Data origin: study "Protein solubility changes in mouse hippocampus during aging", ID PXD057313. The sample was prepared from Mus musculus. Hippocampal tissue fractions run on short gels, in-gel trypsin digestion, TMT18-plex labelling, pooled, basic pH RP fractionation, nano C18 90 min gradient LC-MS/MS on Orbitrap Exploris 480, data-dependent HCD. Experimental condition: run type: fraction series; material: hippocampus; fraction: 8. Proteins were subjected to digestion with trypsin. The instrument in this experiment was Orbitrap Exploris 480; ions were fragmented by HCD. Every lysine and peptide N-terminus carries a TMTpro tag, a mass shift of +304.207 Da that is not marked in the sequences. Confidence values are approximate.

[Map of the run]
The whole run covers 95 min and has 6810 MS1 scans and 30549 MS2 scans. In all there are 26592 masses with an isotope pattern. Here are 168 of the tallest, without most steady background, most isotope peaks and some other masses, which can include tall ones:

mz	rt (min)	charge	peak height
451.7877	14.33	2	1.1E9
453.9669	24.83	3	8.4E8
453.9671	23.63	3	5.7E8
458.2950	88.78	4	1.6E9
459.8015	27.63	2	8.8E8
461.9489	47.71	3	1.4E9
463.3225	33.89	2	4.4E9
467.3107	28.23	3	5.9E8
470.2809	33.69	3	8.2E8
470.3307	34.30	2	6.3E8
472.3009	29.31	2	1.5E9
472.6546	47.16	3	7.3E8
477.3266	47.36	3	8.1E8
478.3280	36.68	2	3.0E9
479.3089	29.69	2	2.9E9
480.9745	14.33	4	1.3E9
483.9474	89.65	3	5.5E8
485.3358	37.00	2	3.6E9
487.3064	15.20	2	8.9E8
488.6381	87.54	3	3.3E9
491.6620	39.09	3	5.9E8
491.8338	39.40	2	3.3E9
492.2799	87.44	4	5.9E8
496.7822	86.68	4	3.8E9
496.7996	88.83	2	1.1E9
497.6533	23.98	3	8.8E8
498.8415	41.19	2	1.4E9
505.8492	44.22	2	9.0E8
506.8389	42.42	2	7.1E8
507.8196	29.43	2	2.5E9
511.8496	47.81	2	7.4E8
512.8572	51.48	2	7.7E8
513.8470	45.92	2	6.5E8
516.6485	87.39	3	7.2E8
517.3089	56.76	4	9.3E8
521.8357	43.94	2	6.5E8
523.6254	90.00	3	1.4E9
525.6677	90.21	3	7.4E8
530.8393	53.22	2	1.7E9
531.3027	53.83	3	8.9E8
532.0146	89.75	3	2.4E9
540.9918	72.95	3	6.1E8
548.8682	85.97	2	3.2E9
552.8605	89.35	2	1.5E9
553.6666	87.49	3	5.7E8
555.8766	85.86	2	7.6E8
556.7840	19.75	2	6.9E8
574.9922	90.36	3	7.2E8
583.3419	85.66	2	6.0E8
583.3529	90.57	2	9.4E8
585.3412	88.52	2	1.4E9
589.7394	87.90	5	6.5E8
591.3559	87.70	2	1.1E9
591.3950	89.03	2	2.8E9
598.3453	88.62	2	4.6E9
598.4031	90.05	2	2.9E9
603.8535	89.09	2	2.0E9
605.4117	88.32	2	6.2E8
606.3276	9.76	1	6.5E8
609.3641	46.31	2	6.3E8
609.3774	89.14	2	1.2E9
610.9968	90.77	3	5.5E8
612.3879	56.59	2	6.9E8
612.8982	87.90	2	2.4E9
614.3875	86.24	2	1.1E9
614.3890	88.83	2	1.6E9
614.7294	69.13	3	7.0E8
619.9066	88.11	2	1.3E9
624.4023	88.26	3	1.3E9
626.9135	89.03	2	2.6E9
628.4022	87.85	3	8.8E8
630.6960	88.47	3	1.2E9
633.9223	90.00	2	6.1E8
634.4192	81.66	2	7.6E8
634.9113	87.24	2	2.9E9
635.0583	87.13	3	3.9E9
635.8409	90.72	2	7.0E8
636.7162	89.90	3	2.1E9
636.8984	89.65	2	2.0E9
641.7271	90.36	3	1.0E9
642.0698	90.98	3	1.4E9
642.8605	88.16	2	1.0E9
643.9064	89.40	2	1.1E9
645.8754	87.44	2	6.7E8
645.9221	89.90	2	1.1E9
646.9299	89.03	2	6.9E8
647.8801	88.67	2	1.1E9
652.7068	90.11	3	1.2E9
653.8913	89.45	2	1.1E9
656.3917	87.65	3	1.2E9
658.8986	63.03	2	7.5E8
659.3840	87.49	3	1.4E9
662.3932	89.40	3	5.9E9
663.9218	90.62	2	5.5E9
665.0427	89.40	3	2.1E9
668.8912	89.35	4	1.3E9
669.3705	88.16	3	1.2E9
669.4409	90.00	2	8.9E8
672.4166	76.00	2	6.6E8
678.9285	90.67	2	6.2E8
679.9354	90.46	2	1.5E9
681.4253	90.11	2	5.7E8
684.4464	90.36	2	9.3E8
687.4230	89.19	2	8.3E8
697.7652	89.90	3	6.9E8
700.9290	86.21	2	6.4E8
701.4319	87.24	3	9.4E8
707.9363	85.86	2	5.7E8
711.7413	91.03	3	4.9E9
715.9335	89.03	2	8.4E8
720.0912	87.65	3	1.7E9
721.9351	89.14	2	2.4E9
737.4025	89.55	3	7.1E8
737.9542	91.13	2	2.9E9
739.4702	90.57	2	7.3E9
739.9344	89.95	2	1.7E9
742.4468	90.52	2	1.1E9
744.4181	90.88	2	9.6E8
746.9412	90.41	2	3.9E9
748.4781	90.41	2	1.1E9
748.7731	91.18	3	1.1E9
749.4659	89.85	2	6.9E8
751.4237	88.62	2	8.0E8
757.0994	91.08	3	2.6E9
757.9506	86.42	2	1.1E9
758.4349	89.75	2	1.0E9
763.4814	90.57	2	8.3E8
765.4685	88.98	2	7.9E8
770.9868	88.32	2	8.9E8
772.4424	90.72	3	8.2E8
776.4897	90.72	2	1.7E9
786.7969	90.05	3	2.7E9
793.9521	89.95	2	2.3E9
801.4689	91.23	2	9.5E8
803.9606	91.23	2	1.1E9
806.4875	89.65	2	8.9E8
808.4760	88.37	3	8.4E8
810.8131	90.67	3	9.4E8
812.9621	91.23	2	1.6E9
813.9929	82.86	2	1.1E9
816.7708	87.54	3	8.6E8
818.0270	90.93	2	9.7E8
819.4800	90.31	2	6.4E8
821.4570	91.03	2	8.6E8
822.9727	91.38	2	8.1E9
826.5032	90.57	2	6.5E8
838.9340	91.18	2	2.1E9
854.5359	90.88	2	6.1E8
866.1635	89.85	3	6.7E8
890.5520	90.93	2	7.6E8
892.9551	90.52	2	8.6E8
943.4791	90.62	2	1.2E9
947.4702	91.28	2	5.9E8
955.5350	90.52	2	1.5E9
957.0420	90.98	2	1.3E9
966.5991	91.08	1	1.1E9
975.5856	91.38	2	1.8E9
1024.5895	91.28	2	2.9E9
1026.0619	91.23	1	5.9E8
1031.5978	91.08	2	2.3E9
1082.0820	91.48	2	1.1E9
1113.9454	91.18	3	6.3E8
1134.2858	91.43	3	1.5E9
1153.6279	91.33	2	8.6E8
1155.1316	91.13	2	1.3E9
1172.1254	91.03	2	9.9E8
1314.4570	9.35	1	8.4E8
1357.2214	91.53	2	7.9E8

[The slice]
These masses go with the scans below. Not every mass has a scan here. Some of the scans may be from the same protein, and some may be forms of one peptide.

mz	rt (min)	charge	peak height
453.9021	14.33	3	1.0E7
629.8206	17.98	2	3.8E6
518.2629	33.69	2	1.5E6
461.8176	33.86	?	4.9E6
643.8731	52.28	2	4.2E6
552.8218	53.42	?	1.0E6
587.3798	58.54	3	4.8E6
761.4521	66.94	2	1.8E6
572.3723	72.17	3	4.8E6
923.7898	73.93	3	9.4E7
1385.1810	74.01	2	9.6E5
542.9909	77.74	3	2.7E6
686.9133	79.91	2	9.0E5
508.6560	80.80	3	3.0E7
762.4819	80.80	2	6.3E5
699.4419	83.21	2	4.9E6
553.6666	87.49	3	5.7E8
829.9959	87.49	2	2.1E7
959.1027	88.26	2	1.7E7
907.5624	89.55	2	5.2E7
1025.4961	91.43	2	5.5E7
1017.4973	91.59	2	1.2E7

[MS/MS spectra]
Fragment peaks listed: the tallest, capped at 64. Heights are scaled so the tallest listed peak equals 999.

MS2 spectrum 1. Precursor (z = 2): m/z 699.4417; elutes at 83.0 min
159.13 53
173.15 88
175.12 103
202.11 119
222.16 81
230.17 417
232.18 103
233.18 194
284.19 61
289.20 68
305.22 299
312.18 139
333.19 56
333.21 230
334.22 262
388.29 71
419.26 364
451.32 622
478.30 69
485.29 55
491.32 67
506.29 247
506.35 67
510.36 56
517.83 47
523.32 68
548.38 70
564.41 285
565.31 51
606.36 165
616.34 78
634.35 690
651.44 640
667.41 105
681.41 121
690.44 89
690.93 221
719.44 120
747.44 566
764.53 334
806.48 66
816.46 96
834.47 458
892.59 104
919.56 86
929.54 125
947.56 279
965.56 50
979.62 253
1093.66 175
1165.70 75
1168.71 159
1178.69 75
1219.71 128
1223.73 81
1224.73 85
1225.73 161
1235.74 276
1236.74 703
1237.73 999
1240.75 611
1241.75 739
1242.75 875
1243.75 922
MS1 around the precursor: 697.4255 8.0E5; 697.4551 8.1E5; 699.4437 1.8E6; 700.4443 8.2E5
Annotation: b3 at 634.35, y3 at 651.44, y1 at 451.32, b4 at 747.44, b5 at 834.47, b1 at 419.26, y4 at 764.53, cleaved tag at 305.22, y2 at 564.41, b6 at 947.56, y6 at 979.62, b2 at 506.29, prec-NH3++ at 690.93, a3 at 606.36, b6-H2O at 929.54, a4 at 719.44, y5 at 892.59, b5-H2O at 816.46, prec-H2O++ at 690.44, a6 at 919.56, b3-H2O at 616.34, a2 at 478.30, a5 at 806.48
Putative peptide: NSQLSLK 0.99
Protein: WAS/WASL-interacting protein family member 3 (Wipf3, P0C7L0) (or a close relative)

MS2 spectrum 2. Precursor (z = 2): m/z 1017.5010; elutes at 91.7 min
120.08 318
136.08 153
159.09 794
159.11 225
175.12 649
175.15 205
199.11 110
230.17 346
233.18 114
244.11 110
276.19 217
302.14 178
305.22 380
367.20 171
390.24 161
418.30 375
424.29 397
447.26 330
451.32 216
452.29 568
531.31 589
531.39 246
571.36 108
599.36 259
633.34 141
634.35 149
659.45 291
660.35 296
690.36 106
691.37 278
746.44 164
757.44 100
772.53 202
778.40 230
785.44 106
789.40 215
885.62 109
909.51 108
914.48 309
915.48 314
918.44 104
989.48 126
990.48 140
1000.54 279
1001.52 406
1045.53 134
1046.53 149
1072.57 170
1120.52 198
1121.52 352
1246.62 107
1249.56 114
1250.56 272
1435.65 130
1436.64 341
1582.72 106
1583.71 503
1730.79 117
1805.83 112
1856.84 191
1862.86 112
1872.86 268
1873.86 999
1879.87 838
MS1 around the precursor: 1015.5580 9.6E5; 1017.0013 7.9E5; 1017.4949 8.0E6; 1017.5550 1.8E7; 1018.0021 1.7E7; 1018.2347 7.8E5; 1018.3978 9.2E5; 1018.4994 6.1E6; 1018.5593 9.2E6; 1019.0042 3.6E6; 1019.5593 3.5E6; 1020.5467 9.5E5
Annotation: imm(W) at 159.09, y1 at 175.12, y4 at 531.31, b1 at 452.29, a1 at 424.29, cleaved tag at 305.22, imm(F) at 120.08, b4 iso1 at 915.48, b4 at 914.48, y5 at 660.35, b2 at 599.36, y6 at 789.40, y9 at 1120.52, b5 iso1 at 1046.53, y8 iso1 at 990.48, b5 at 1045.53, y11 at 1435.65, y8 at 989.48, y10 at 1249.56, a2 at 571.36, y12 at 1582.72, b3 at 785.44, y7 at 918.44, a3 at 757.44
Putative peptide: FFWEMAEEEGWIR 0.99
Protein: Spectrin beta chain, non-erythrocytic 1 (Sptbn1, Q62261)

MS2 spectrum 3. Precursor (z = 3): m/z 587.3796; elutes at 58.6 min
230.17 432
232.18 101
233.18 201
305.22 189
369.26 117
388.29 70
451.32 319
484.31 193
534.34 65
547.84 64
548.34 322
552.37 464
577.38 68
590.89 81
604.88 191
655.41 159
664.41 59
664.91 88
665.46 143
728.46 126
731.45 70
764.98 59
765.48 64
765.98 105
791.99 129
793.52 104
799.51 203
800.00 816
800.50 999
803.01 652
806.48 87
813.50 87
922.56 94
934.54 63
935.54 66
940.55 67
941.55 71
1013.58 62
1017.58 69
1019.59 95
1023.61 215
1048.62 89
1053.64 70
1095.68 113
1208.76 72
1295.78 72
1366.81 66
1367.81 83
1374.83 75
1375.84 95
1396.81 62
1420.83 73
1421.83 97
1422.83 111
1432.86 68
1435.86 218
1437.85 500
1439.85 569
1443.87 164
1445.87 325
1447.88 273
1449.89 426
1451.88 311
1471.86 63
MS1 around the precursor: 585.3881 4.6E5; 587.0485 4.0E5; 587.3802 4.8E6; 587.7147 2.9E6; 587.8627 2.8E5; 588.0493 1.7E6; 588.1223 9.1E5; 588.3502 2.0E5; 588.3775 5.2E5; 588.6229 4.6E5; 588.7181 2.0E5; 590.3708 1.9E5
Annotation: y2 at 552.37, b4++ at 548.34, y1 at 451.32, y6 at 1023.61, b3++ at 484.31, b5++ at 604.88, cleaved tag at 305.22, b6++ at 655.41, y3 at 665.46, b1++ at 369.26, b4 at 1095.68, y4 at 793.52, y5 at 922.56, b5 at 1208.76
Putative peptide: KTEQITK 0.99
Protein: ARF GTPase-activating protein GIT2 (Git2, Q9JLQ2)

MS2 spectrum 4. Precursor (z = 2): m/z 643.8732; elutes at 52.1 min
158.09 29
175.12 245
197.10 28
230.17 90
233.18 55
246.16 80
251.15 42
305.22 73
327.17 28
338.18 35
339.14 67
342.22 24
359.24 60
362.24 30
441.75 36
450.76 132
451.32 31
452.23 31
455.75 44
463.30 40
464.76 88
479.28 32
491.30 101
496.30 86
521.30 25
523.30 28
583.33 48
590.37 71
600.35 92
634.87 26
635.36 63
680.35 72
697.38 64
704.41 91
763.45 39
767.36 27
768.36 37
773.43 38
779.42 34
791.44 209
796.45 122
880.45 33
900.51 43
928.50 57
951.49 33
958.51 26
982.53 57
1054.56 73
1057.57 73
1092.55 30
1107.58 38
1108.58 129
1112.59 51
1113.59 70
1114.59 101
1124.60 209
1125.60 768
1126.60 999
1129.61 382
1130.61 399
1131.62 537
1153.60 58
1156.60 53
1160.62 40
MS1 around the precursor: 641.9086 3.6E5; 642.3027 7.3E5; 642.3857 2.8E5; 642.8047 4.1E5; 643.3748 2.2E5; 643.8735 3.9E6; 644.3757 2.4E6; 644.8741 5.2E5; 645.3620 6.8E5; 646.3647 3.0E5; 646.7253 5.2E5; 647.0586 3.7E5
Annotation: y1 at 175.12, b4 at 791.44, y7 at 796.45, b1 at 491.30, b3 at 704.41, b5++ at 464.76, y4 at 496.30, y2 at 246.16, cleaved tag at 305.22, y6-NH3 at 680.35, b2 at 590.37, int NSH at 339.14, y6 at 697.38, prec-NH3++ at 635.36, y3 at 359.24, b5 at 928.50, y5 at 583.33, b5-H2O++ at 455.75, a5 at 900.51, a1 at 463.30, a4 at 763.45, b4-H2O at 773.43, int SHL at 338.18, y7-NH3 at 779.42, y4-NH3 at 479.28, int NSHL at 452.23, y1-NH3 at 158.09, prec-H2O++ at 634.87, b6++ at 521.30, y3-NH3 at 342.22
Putative peptide: WVNSHLAR 0.99
Protein: Spectrin beta chain, non-erythrocytic 1 (Sptbn1, Q62261) (or a close relative)

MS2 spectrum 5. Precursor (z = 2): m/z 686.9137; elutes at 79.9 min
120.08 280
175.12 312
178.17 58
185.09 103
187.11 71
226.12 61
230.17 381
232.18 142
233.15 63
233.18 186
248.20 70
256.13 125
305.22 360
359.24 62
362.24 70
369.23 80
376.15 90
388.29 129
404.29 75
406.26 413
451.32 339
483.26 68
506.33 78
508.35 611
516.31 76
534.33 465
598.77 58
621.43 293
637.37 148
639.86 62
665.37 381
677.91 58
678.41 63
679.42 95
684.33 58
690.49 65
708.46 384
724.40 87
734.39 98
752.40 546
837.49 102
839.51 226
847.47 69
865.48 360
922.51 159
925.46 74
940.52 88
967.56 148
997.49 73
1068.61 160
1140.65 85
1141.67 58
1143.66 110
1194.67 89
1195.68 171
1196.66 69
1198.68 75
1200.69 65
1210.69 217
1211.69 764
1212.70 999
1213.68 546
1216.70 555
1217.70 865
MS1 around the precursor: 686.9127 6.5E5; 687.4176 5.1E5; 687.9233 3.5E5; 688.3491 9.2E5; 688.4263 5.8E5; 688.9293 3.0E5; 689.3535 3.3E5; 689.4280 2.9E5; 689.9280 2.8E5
Annotation: y2 at 508.35, b4 at 752.40, b2 at 534.33, b1 at 406.26, y4 at 708.46, b3 at 665.37, cleaved tag at 305.22, b5 at 865.48, y1 at 451.32, y3 at 621.43, y5 at 839.51, b6 at 922.51, a3 at 637.37, y6 at 967.56, a5 at 837.49, b4-H2O at 734.39, a4 at 724.40, a2 at 506.33, b2-H2O at 516.31, b5-H2O at 847.47, prec-H2O++ iso1 at 678.41, prec-H2O++ at 677.91
Putative peptide: TQMSLGK 0.99
Protein: Mitogen-activated protein kinase kinase kinase 13 (Map3k13, Q1HKZ5)

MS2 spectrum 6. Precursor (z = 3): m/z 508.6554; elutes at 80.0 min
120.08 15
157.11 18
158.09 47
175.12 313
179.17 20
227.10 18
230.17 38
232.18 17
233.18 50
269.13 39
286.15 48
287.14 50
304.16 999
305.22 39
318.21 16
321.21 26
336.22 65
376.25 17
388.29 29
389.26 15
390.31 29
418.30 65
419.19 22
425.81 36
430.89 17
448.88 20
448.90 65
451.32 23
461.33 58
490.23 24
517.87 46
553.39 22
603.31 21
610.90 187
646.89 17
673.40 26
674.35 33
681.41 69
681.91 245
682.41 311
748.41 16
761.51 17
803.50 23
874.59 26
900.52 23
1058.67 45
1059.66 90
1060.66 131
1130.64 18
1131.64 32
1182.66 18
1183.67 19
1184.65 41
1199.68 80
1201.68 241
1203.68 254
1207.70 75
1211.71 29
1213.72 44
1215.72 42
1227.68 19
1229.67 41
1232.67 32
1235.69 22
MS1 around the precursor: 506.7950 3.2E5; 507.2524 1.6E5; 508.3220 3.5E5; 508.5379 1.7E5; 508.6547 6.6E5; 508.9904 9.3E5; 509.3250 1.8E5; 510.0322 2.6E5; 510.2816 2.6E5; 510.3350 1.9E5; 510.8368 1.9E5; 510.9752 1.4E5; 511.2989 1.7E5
Annotation: y2 at 304.16, y1 at 175.12, b6++ at 610.90, b1 at 418.30, b3++ at 461.33, y2-NH3 at 287.14, y2-H2O at 286.15, y1-NH3 at 158.09, b4++ at 517.87, cleaved tag at 305.22, b2++ at 425.81, y6 at 674.35, a1 at 390.31, y4 at 490.23, y3 at 419.19, b5++ at 553.39, y5 at 603.31, y1-H2O at 157.11
Putative peptide: IKALADER 0.99
Protein: Spectrin beta chain, non-erythrocytic 1 (Sptbn1, Q62261) (or a close relative)

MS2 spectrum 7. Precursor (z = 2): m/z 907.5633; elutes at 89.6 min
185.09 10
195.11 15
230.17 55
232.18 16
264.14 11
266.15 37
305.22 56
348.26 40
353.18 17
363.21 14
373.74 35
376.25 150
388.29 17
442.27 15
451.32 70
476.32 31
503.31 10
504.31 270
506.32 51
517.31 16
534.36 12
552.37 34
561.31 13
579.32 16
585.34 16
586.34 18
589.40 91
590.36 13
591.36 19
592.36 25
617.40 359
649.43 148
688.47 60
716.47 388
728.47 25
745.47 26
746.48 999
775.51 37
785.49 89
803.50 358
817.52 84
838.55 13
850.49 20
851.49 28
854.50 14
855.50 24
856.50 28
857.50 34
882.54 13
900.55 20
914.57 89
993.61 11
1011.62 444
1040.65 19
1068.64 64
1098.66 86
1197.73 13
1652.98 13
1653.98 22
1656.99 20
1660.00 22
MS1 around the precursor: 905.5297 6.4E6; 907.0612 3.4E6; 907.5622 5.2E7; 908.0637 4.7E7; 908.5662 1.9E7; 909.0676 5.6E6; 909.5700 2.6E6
Annotation: y4 at 746.48, y7 at 1011.62, b4 at 716.47, b3 at 617.40, b5 at 803.50, b2 at 504.31, b1 at 376.25, y3 at 649.43, a3 at 589.40, y6 at 914.57, b5-H2O at 785.49, y8 at 1098.66, y5 at 817.52, y1 at 451.32, b8 at 1068.64, a4 at 688.47, cleaved tag at 305.22, y7++ at 506.32, a1 at 348.26, a5 at 775.51, int PPA at 266.15, y2 at 552.37, a2 at 476.32, y4-H2O at 728.47, b6 at 900.55, a8 at 1040.65, int SPPA at 353.18, int PP at 195.11, int PPAP at 363.21, int PPAPPT at 561.31, b6-H2O at 882.54, y9 at 1197.73, y9-H2O++ at 590.36, y2-H2O at 534.36, y7-H2O at 993.61, int SP at 185.09
Putative peptide: AQLVSPPAPPTK 0.99
Protein: WAS/WASL-interacting protein family member 3 (Wipf3, P0C7L0)

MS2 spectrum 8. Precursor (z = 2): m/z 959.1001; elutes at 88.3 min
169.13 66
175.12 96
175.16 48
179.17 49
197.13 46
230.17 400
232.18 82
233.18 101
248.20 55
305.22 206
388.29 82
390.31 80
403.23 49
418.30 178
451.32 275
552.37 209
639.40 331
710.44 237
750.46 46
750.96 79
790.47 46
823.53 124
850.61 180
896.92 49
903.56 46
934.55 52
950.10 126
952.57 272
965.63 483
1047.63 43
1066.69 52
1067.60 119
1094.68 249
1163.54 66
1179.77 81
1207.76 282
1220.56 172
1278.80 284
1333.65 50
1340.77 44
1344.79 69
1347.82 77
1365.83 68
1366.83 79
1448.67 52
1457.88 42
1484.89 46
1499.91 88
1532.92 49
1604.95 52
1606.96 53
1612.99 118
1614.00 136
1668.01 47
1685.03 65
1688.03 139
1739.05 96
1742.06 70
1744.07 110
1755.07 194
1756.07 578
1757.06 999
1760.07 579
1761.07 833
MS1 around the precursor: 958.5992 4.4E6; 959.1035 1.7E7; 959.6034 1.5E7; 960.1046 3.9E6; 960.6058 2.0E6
Annotation: b3 at 965.63, y3 at 639.40, b6 at 1278.80, b5 at 1207.76, y1 at 451.32, y6 at 952.57, b4 at 1094.68, y4 at 710.44, y2 at 552.37, cleaved tag at 305.22, b2 at 850.61, b1 at 418.30, prec-H2O++ at 950.10, y5 at 823.53, y7 at 1067.60, y8 at 1499.91, a5 at 1179.77, a1 at 390.31, b7 iso1 at 1366.83, y8++ iso1 at 750.96, b7-H2O at 1347.82, b7 at 1365.83, y6-H2O at 934.55, a4 at 1066.69, int KDEL at 790.47, y8++ at 750.46
Putative peptide: LKDELASTK 0.99
Protein: B-cell receptor-associated protein 31 (Bcap31, Q61335)

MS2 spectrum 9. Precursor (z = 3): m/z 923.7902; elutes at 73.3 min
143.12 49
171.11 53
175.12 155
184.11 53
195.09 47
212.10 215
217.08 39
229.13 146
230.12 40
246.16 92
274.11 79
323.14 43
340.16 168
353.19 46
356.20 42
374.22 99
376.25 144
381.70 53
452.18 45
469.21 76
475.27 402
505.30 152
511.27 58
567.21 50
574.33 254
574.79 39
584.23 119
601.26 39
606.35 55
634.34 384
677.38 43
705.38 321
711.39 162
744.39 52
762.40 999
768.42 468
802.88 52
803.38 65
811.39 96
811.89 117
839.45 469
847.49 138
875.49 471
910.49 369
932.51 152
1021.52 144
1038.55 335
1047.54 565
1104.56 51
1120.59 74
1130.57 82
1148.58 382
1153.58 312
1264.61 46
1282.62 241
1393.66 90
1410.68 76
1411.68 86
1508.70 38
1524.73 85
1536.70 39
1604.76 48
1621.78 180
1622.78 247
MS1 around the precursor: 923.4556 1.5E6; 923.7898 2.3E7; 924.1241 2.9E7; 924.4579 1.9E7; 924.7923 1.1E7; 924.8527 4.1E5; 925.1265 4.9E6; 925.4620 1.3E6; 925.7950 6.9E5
Annotation: b5 at 762.40, b8 at 1047.54, b6 at 875.49, y8 at 839.45, y7 at 768.42, y4 at 475.27, b3 at 634.34, b9 at 1148.58, y9 at 910.49, y10 at 1038.55, b4 at 705.38, y11 at 1153.58, y5 at 574.33, y15 iso1 at 1622.78, y12 at 1282.62, int PN at 212.10, y15 at 1621.78, int PNQ at 340.16, y6 at 711.39, y1 at 175.12, b2 at 505.30, b7 at 932.51, y2-NH3 at 229.13, b1 at 376.25, y10-NH3 at 1021.52, a6 at 847.49, int PNQED at 584.23, y15++ iso1 at 811.89, y3 at 374.22, y15++ at 811.39, y2 at 246.16, y13-NH3 at 1393.66, y13 iso1 at 1411.68, y14 at 1524.73, b9-H2O at 1130.57, int GDT at 274.11, int PNQE at 469.21, y13 at 1410.68, a9 at 1120.59, y15-NH3++ iso1 at 803.38, y10-NH3++ at 511.27, a3 at 606.35, int PN-CO at 184.11, int GI at 171.11, b5-H2O at 744.39, y15-NH3++ at 802.88, int GI-CO at 143.12, y15-NH3 at 1604.76, int GH at 195.09, y12-H2O at 1264.61, a4 at 677.38, y6++ at 356.20, int TQ at 230.12, int DT at 217.08
Putative peptide: AEEAGIGDTPNQEDQAAGHVTQAR 0.99
Protein: Isoform Tau-A of Microtubule-associated protein tau (Mapt, P10637-2) (or a close relative)

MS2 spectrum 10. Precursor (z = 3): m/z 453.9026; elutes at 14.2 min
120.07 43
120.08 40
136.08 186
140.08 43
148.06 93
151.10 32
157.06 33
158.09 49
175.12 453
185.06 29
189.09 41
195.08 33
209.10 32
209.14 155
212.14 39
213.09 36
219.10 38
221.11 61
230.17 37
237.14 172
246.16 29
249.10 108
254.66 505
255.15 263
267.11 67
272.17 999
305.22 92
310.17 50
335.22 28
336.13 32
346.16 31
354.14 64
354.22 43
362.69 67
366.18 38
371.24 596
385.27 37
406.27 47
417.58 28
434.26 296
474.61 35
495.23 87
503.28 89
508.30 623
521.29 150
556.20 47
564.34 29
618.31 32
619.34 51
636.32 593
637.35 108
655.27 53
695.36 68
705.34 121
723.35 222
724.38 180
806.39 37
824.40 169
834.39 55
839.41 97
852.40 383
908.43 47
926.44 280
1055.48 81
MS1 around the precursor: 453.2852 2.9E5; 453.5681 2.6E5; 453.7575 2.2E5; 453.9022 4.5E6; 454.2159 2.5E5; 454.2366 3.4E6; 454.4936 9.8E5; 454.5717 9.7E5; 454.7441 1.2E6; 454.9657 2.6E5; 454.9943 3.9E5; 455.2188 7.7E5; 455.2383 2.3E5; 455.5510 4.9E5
Annotation: y2 at 272.17, y4 at 508.30, y3 at 371.24, b3 at 636.32, y4++ at 254.66, y1 at 175.12, b5 at 852.40, b1 at 434.26, y8 at 926.44, y2-NH3 at 255.15, b4 at 723.35, y6 at 724.38, int HV at 237.14, a5 at 824.40, int HV-CO at 209.14, b2 at 521.29, b4-H2O at 705.34, y5 at 637.35, int EH-H2O at 249.10, y7 at 839.41, cleaved tag at 305.22, b2-H2O at 503.28, b6++ at 495.23, a4 at 695.36, int EH at 267.11, y6++ at 362.69, int SEH at 354.14, b5-H2O at 834.39, y5-H2O at 619.34, y5-H2O++ at 310.17, y1-NH3 at 158.09, a1 at 406.27, y8-H2O at 908.43, y3-NH3 at 354.22, int EHV at 366.18, b3-H2O at 618.31, int SEH-H2O at 336.13
Putative peptide: ESDSEHVPR 0.99
Protein: Kinectin (Ktn1, Q61595)

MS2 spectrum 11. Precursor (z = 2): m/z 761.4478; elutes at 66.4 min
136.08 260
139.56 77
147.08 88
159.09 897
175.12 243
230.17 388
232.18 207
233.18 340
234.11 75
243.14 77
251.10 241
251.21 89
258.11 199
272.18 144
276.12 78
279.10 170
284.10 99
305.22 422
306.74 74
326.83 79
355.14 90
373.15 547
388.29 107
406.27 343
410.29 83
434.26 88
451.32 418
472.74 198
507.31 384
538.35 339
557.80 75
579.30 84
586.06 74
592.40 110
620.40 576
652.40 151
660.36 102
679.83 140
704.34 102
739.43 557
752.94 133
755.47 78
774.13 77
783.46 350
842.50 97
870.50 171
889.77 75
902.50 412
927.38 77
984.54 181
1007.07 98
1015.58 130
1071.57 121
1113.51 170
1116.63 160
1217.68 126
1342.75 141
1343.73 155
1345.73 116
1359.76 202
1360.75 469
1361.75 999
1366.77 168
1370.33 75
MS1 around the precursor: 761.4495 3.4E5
Annotation: b3 at 620.40, y4 at 739.43, cleaved tag at 305.22, y1 at 451.32, y5 at 902.50, b2 at 507.31, b4 at 783.46, b1 at 406.27, y2 at 538.35, imm(Y) at 136.08, b6 at 984.54, b5 at 870.50, y7 at 1116.63, y3 at 652.40, prec-NH3++ at 752.94, y6 at 1015.58, b7 at 1071.57, a3 at 592.40, a5 at 842.50, a4 at 755.47
Putative peptide: TTLYSNSK 0.99
Protein: Phosphatidylinositol 4-phosphate 5-kinase type-1 beta (Pip5k1b, P70181)

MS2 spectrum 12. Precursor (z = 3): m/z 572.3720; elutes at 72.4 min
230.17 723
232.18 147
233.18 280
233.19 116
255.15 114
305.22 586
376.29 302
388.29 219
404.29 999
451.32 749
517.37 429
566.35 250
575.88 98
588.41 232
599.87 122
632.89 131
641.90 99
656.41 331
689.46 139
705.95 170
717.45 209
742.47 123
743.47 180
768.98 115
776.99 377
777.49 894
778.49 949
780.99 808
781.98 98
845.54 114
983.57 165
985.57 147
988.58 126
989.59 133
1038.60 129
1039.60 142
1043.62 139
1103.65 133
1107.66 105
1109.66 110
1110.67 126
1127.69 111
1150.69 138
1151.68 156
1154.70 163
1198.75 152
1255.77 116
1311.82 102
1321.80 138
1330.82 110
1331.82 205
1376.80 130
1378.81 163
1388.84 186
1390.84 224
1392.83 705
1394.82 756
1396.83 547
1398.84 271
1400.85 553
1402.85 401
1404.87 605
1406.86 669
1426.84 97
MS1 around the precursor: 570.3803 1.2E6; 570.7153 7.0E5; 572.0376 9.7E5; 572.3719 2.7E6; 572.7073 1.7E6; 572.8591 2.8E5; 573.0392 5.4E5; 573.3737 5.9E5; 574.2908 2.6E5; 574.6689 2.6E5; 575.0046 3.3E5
Annotation: b1 at 404.29, y1 at 451.32, cleaved tag at 305.22, b2 at 517.37, y6++ at 656.41, a1 at 376.29, y2 at 566.35, b3 at 588.41, b4 at 717.45, y5 at 1198.75, a4 at 689.46, b6++ at 632.89, y4-NH3 at 1110.67, y5++ at 599.87, y4 at 1127.69, y6 at 1311.82
Putative peptide: VIAEKDK 0.99
Protein: Kinectin (Ktn1, Q61595)

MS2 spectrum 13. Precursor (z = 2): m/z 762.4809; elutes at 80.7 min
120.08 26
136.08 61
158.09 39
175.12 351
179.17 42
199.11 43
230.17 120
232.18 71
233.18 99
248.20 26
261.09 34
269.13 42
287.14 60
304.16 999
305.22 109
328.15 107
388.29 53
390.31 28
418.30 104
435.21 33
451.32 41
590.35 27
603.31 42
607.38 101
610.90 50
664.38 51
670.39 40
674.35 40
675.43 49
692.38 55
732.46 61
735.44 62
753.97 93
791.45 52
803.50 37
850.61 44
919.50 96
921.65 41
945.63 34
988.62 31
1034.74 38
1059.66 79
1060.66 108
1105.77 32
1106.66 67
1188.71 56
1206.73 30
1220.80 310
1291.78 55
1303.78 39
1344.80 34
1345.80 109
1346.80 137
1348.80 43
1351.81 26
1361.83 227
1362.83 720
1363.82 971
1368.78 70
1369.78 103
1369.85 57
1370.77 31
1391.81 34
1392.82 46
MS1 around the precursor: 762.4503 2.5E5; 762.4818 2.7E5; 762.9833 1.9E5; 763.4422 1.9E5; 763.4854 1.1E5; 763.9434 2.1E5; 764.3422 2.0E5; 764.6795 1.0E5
Same neutral mass as scan 6, at another charge. The peaks in common include scan 6's b1, b6++, y1, y2, y5 and y6.
Annotation: y2 at 304.16, y1 at 175.12, b6 at 1220.80, cleaved tag at 305.22, b1 at 418.30, prec-NH3++ at 753.97, y7 at 1106.66, y2-NH3 at 287.14, b6++ at 610.90, b7++ at 675.43, b2 at 850.61, y5 at 603.31, b3 at 921.65, y6 at 674.35, y1-NH3 at 158.09, b4 at 1034.74, b5 at 1105.77, a1 at 390.31
Putative peptide: IKALADER 0.99
Protein: Spectrin beta chain, non-erythrocytic 1 (Sptbn1, Q62261) (or a close relative)

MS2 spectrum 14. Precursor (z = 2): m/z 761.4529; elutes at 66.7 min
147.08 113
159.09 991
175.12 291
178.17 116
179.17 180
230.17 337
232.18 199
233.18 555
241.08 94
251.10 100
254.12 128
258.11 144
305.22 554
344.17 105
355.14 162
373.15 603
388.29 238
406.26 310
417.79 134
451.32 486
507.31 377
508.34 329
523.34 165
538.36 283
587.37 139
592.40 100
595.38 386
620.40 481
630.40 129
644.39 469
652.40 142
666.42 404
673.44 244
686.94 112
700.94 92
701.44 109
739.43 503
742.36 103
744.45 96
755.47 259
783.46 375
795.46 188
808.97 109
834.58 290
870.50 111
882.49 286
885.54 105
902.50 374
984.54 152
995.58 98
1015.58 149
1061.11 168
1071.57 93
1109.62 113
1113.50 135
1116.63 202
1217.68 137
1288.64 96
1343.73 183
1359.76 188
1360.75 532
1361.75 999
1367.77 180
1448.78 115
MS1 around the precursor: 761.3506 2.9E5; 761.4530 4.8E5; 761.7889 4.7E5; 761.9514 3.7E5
Same precursor as scan 11 and at about the same time. The peaks in common include that scan's b7, y1, y2, y3, y4, y5, y6 and y7.
Annotation: cleaved tag at 305.22, y4 at 739.43, y1 at 451.32, b3 at 620.40, b2 at 507.31, b4 at 783.46, y5 at 902.50, b1 at 406.26, y2 at 538.36, a4 at 755.47, y7 at 1116.63, b6 at 984.54, y6 at 1015.58, y3 at 652.40, b5 at 870.50, a3 at 592.40, b7 at 1071.57
Putative peptide: TTLYSNSK 0.90
Protein: Phosphatidylinositol 4-phosphate 5-kinase type-1 beta (Pip5k1b, P70181)

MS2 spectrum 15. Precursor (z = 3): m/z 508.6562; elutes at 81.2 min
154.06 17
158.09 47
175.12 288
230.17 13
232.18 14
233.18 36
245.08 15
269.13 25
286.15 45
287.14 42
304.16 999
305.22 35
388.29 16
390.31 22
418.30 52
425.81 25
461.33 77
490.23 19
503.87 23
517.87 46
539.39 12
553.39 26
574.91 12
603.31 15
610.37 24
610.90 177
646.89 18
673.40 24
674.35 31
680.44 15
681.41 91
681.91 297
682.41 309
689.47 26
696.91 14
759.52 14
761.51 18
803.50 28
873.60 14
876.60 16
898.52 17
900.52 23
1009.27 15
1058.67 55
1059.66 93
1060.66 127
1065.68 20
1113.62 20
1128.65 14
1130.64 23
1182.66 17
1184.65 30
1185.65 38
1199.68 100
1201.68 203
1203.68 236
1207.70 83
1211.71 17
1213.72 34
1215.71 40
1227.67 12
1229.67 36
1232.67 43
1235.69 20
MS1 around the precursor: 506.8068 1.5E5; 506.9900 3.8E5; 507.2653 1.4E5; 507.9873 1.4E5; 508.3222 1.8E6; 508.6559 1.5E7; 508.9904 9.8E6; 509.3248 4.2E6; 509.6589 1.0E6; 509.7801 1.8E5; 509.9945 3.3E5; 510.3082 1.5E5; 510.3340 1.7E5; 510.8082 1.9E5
Same neutral mass as scan 13, at another charge. The peaks in common include scan 13's b1, b6++, y1, y2, y5 and y6.
Annotation: y2 at 304.16, y1 at 175.12, b6++ at 610.90, b3++ at 461.33, b1 at 418.30, y1-NH3 at 158.09, b4++ at 517.87, y2-H2O at 286.15, y2-NH3 at 287.14, cleaved tag at 305.22, y6 at 674.35, b5++ at 553.39, b2++ at 425.81, a1 at 390.31, y4 at 490.23, int DE at 245.08, y5 at 603.31
Putative peptide: IKALADER 0.99
Protein: Spectrin beta chain, non-erythrocytic 1 (Sptbn1, Q62261) (or a close relative)

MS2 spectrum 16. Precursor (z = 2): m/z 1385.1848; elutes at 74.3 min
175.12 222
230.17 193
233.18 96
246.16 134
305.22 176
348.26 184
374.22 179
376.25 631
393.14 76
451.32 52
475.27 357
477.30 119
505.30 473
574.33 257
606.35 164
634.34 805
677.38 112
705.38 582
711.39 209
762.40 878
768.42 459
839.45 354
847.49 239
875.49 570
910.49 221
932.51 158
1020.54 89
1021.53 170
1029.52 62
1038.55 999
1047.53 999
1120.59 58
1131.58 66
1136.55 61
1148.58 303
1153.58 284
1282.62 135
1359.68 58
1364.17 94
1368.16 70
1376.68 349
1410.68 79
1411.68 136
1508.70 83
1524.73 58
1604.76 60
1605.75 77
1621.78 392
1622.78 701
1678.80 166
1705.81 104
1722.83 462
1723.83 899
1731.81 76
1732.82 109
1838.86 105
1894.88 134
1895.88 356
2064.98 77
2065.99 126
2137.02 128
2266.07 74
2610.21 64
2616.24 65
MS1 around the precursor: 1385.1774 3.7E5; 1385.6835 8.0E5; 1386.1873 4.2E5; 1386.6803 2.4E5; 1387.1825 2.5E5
Same neutral mass as scan 9, at another charge. Shared peaks include that scan's y8, y9, y10, y11, y12, y13, y14 and y15.
Annotation: y10 at 1038.55, b8 at 1047.53, y16 iso1 at 1723.83, b5 at 762.40, b3 at 634.34, y15 iso1 at 1622.78, b1 at 376.25, b4 at 705.38, b6 at 875.49, b2 at 505.30, y16 at 1722.83, y7 at 768.42, y15 at 1621.78, y4 at 475.27, y8 at 839.45, prec-NH3++ at 1376.68, b9 at 1148.58, y11 at 1153.58, y5 at 574.33, a6 at 847.49, y1 at 175.12, y9 at 910.49, y6 at 711.39, a1 at 348.26, y3 at 374.22, cleaved tag at 305.22, y10-NH3 at 1021.53, a3 at 606.35, b7 at 932.51, y12 at 1282.62, y18 at 1894.88, y2 at 246.16, y20 iso1 at 2065.99, a2 at 477.30, a4 at 677.38, b14 iso1 at 1732.82, y16-NH3 at 1705.81, y10-H2O at 1020.54, y13 at 1410.68, y20 at 2064.98, y15-NH3 iso1 at 1605.75, b14 at 1731.81, b8-H2O at 1029.52, y11-NH3 at 1136.55, y15-NH3 at 1604.76, y14 at 1524.73, b11 at 1359.68, a9 at 1120.59
Putative peptide: AEEAGIGDTPNQEDQAAGHVTQAR 0.99
Protein: Isoform Tau-A of Microtubule-associated protein tau (Mapt, P10637-2) (or a close relative)

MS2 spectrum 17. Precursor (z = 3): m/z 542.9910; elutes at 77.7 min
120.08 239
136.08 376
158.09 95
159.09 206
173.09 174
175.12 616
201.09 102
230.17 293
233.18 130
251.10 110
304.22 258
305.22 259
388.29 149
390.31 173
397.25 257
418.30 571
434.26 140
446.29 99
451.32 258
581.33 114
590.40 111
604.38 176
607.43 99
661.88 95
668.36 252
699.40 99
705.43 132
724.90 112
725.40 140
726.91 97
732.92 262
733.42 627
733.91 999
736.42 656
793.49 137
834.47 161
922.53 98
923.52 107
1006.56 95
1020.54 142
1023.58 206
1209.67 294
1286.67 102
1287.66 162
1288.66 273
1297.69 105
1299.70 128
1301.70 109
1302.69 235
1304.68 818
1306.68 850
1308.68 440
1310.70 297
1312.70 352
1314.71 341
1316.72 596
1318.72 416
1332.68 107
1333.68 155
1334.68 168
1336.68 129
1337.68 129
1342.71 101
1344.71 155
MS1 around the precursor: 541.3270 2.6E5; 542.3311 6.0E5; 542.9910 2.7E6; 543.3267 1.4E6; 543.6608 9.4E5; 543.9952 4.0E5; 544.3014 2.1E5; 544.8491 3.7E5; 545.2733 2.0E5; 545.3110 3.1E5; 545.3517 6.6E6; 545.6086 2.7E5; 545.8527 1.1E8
Annotation: y1 at 175.12, b1 at 418.30, y7 at 1209.67, cleaved tag at 305.22, y2++ at 304.22, y4++ at 397.25, imm(W) at 159.09, y6 at 1023.58, b2 at 604.38, a1 at 390.31, b4 at 834.47, b6 at 1020.54, y4 at 793.49, b3 at 705.43, y2-NH3 at 590.40, y2 at 607.43, y5 at 922.53, y6-NH3 at 1006.56, y1-NH3 at 158.09
Putative peptide: LWTEGEKR 0.99
Protein: Teneurin-3 (Tenm3, Q9WTS6)

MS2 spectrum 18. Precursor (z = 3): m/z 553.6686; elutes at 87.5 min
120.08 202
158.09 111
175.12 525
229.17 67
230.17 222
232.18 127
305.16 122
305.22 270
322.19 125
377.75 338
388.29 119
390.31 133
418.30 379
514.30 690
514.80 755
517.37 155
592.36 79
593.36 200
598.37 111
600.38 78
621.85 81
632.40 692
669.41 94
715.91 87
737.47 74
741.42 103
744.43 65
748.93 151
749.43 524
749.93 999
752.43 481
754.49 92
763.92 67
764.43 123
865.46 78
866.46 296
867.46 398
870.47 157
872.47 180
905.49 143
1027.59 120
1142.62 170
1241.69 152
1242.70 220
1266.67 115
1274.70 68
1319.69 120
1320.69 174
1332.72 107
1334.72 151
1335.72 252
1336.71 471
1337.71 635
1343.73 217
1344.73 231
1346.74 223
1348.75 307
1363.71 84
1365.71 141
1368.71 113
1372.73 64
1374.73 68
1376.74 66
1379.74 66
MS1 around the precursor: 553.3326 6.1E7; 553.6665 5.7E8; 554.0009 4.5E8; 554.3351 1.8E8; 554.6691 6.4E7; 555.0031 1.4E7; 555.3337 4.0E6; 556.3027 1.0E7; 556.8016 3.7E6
Annotation: y6++ iso1 at 514.80, b3 at 632.40, y6++ at 514.30, y1 at 175.12, int GDKF at 752.43, b1 at 418.30, y3++ at 377.75, cleaved tag at 305.22, y8 iso1 at 1242.70, imm(F) at 120.08, y7 at 1142.62, b2 at 517.37, y8 at 1241.69, b6 at 905.49, a1 at 390.31, y2 at 322.19, y2-NH3 at 305.16, y6 at 1027.59, y1-NH3 at 158.09, b7++ at 669.41, y3 at 754.49, y3-NH3 at 737.47
Putative peptide: LVDTGDKFR 0.99
Protein: Spectrin beta chain, non-erythrocytic 1 (Sptbn1, Q62261)

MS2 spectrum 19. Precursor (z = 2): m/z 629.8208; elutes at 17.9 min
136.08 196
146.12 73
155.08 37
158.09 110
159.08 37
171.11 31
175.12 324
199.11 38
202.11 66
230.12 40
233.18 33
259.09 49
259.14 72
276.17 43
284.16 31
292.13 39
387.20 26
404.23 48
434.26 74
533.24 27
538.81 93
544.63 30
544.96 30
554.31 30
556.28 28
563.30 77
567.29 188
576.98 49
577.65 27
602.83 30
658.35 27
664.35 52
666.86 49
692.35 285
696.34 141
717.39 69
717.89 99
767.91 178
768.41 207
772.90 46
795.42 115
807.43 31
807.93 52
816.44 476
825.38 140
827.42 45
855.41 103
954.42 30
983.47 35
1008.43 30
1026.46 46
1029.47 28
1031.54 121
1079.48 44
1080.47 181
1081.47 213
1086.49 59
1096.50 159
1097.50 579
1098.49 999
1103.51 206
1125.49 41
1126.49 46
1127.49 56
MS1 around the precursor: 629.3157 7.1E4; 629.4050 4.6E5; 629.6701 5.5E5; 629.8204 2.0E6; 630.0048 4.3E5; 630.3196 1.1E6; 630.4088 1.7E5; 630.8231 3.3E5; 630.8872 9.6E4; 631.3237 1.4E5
Annotation: y1 at 175.12, b3 at 692.35, imm(Y) at 136.08, y4 at 567.29, y5 at 696.34, y6 at 825.38, y1-NH3 at 158.09, b4 at 855.41, b2 at 563.30, b1 at 434.26, y2-NH3 at 259.14, a3 at 664.35, y3 at 404.23, a4 at 827.42, y2 at 276.17, b5 at 983.47, y3-NH3 at 387.20
Putative peptide: EEEYQTR 0.99
Protein: Regulating synaptic membrane exocytosis 1 (Rims1, F6VBV0)

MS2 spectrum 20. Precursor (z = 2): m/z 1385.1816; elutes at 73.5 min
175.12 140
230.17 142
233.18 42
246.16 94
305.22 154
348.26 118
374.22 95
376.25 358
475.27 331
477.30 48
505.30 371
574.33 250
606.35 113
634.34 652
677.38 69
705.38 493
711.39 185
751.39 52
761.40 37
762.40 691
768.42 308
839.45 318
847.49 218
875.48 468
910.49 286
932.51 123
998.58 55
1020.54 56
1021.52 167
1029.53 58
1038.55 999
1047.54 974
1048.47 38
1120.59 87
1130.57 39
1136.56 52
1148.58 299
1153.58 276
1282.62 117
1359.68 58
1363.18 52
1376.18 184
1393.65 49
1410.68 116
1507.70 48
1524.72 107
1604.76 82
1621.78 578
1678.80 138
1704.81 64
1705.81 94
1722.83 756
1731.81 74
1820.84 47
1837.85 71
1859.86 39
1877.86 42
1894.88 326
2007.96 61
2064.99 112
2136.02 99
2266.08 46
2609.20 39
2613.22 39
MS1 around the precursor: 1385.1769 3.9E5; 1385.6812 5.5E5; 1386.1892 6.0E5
The same neutral mass as scan 9, in a different charge state and at about the same time. Recurring here: scan 9's y8, y9, y10, y11, y12, y13, y14 and y15.
Annotation: y10 at 1038.55, b8 at 1047.54, y16 at 1722.83, b5 at 762.40, b3 at 634.34, y15 at 1621.78, b4 at 705.38, b6 at 875.48, b2 at 505.30, b1 at 376.25, y4 at 475.27, y18 at 1894.88, y8 at 839.45, y7 at 768.42, b9 at 1148.58, y9 at 910.49, y11 at 1153.58, y5 at 574.33, a6 at 847.49, y6 at 711.39, prec-H2O++ at 1376.18, y10-NH3 at 1021.52, cleaved tag at 305.22, y1 at 175.12, b7 at 932.51, a1 at 348.26, y12 at 1282.62, y13 at 1410.68, a3 at 606.35, y20 at 2064.99, y14 at 1524.72, y21 at 2136.02, y3 at 374.22, y16-NH3 at 1705.81, y2 at 246.16, a9 at 1120.59, y15-NH3 at 1604.76, b14 at 1731.81, y17 at 1837.85, a4 at 677.38, y16-H2O at 1704.81, y19 at 2007.96, b8-H2O at 1029.53, b11 at 1359.68, y10-H2O at 1020.54, y7-NH3 at 751.39, y11-NH3 at 1136.56, y13-NH3 at 1393.65, a2 at 477.30, y14-NH3 at 1507.70, y17-NH3 at 1820.84, y18-NH3 at 1877.86, b9-H2O at 1130.57, b15 at 1859.86
Putative peptide: AEEAGIGDTPNQEDQAAGHVTQAR 0.99
Protein: Isoform Tau-A of Microtubule-associated protein tau (Mapt, P10637-2) (or a close relative)

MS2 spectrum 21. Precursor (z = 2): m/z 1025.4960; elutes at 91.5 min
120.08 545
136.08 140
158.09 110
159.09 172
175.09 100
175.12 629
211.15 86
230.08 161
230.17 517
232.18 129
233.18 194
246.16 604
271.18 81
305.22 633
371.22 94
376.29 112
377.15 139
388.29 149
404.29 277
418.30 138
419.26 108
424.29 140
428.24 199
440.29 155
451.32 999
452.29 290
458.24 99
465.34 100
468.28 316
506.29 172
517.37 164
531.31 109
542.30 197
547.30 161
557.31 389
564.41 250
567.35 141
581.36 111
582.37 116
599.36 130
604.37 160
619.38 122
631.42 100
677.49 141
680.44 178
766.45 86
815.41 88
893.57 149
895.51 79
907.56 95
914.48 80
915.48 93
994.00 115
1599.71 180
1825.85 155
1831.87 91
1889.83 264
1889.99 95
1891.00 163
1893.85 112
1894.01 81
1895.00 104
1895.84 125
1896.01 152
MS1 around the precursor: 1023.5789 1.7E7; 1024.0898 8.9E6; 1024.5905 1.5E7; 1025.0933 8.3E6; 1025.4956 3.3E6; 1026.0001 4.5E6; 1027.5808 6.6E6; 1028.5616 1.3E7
Compared with scan 2, the neutral mass is about 15.99 Da heavier. Recurring here: scan 2's b1, b2, b4, y1 and y4.
Annotation: cleaved tag at 305.22, y1 at 175.12, imm(F) at 120.08, b1 at 452.29, imm(W) at 159.09, a1 at 424.29, b2 at 599.36, y1-NH3 at 158.09, y4 at 531.31, b4 iso1 at 915.48, y2-NH3 at 271.18, b4 at 914.48
Putative peptide: FFWEM[+15.9949]AEEEGWIR 0.90
Protein: Spectrin beta chain, non-erythrocytic 1 (Sptbn1, Q62261)

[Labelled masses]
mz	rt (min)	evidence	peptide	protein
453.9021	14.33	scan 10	ESDSEHVPR	Ktn1
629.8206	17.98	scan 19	EEEYQTR	Rims1
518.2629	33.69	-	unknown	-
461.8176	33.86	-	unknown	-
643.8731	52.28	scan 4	WVNSHLAR	Sptbn1 (or a close relative)
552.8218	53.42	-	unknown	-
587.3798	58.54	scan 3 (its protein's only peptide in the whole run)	KTEQITK	Git2 (rests on one peptide)
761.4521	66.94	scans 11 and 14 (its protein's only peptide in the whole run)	TTLYSNSK	Pip5k1b (rests on one peptide)
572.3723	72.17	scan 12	VIAEKDK	Ktn1
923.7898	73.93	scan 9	AEEAGIGDTPNQEDQAAGHVTQAR	Mapt (or a close relative)
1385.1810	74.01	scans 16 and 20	AEEAGIGDTPNQEDQAAGHVTQAR	Mapt (or a close relative)
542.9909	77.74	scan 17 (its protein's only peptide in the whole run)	LWTEGEKR	Tenm3 (rests on one peptide)
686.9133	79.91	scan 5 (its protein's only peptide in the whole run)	TQMSLGK	Map3k13 (rests on one peptide)
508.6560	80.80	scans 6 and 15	IKALADER	Sptbn1 (or a close relative)
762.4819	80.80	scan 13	IKALADER	Sptbn1 (or a close relative)
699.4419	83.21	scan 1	NSQLSLK	Wipf3 (or a close relative)
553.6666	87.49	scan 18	LVDTGDKFR	Sptbn1
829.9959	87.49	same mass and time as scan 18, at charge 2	LVDTGDKFR	Sptbn1
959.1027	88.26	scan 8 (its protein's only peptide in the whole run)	LKDELASTK	Bcap31 (rests on one peptide)
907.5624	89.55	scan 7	AQLVSPPAPPTK	Wipf3
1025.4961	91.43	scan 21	FFWEM[+15.9949]AEEEGWIR	Sptbn1
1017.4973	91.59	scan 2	FFWEMAEEEGWIR	Sptbn1

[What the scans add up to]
- Scans 1 and 7: 2 peptides of WAS/WASL-interacting protein family member 3 (Wipf3, P0C7L0). These scans cover residues 207-218 and 474-480 of its 485 residues. 1 of the peptides could also come from a close relative.
- Scans 2, 4, 6, 13, 15, 18 and 21: 4 peptides of Spectrin beta chain, non-erythrocytic 1 (Sptbn1, Q62261). These scans cover residues 45-52, 63-70, 643-655 and 1907-1915 of its 2363 residues. 2 of the peptides could also come from a close relative.
- Scans 10 and 12: 2 peptides of Kinectin (Ktn1, Q61595). These scans cover residues 74-82 and 611-617 of its 1327 residues.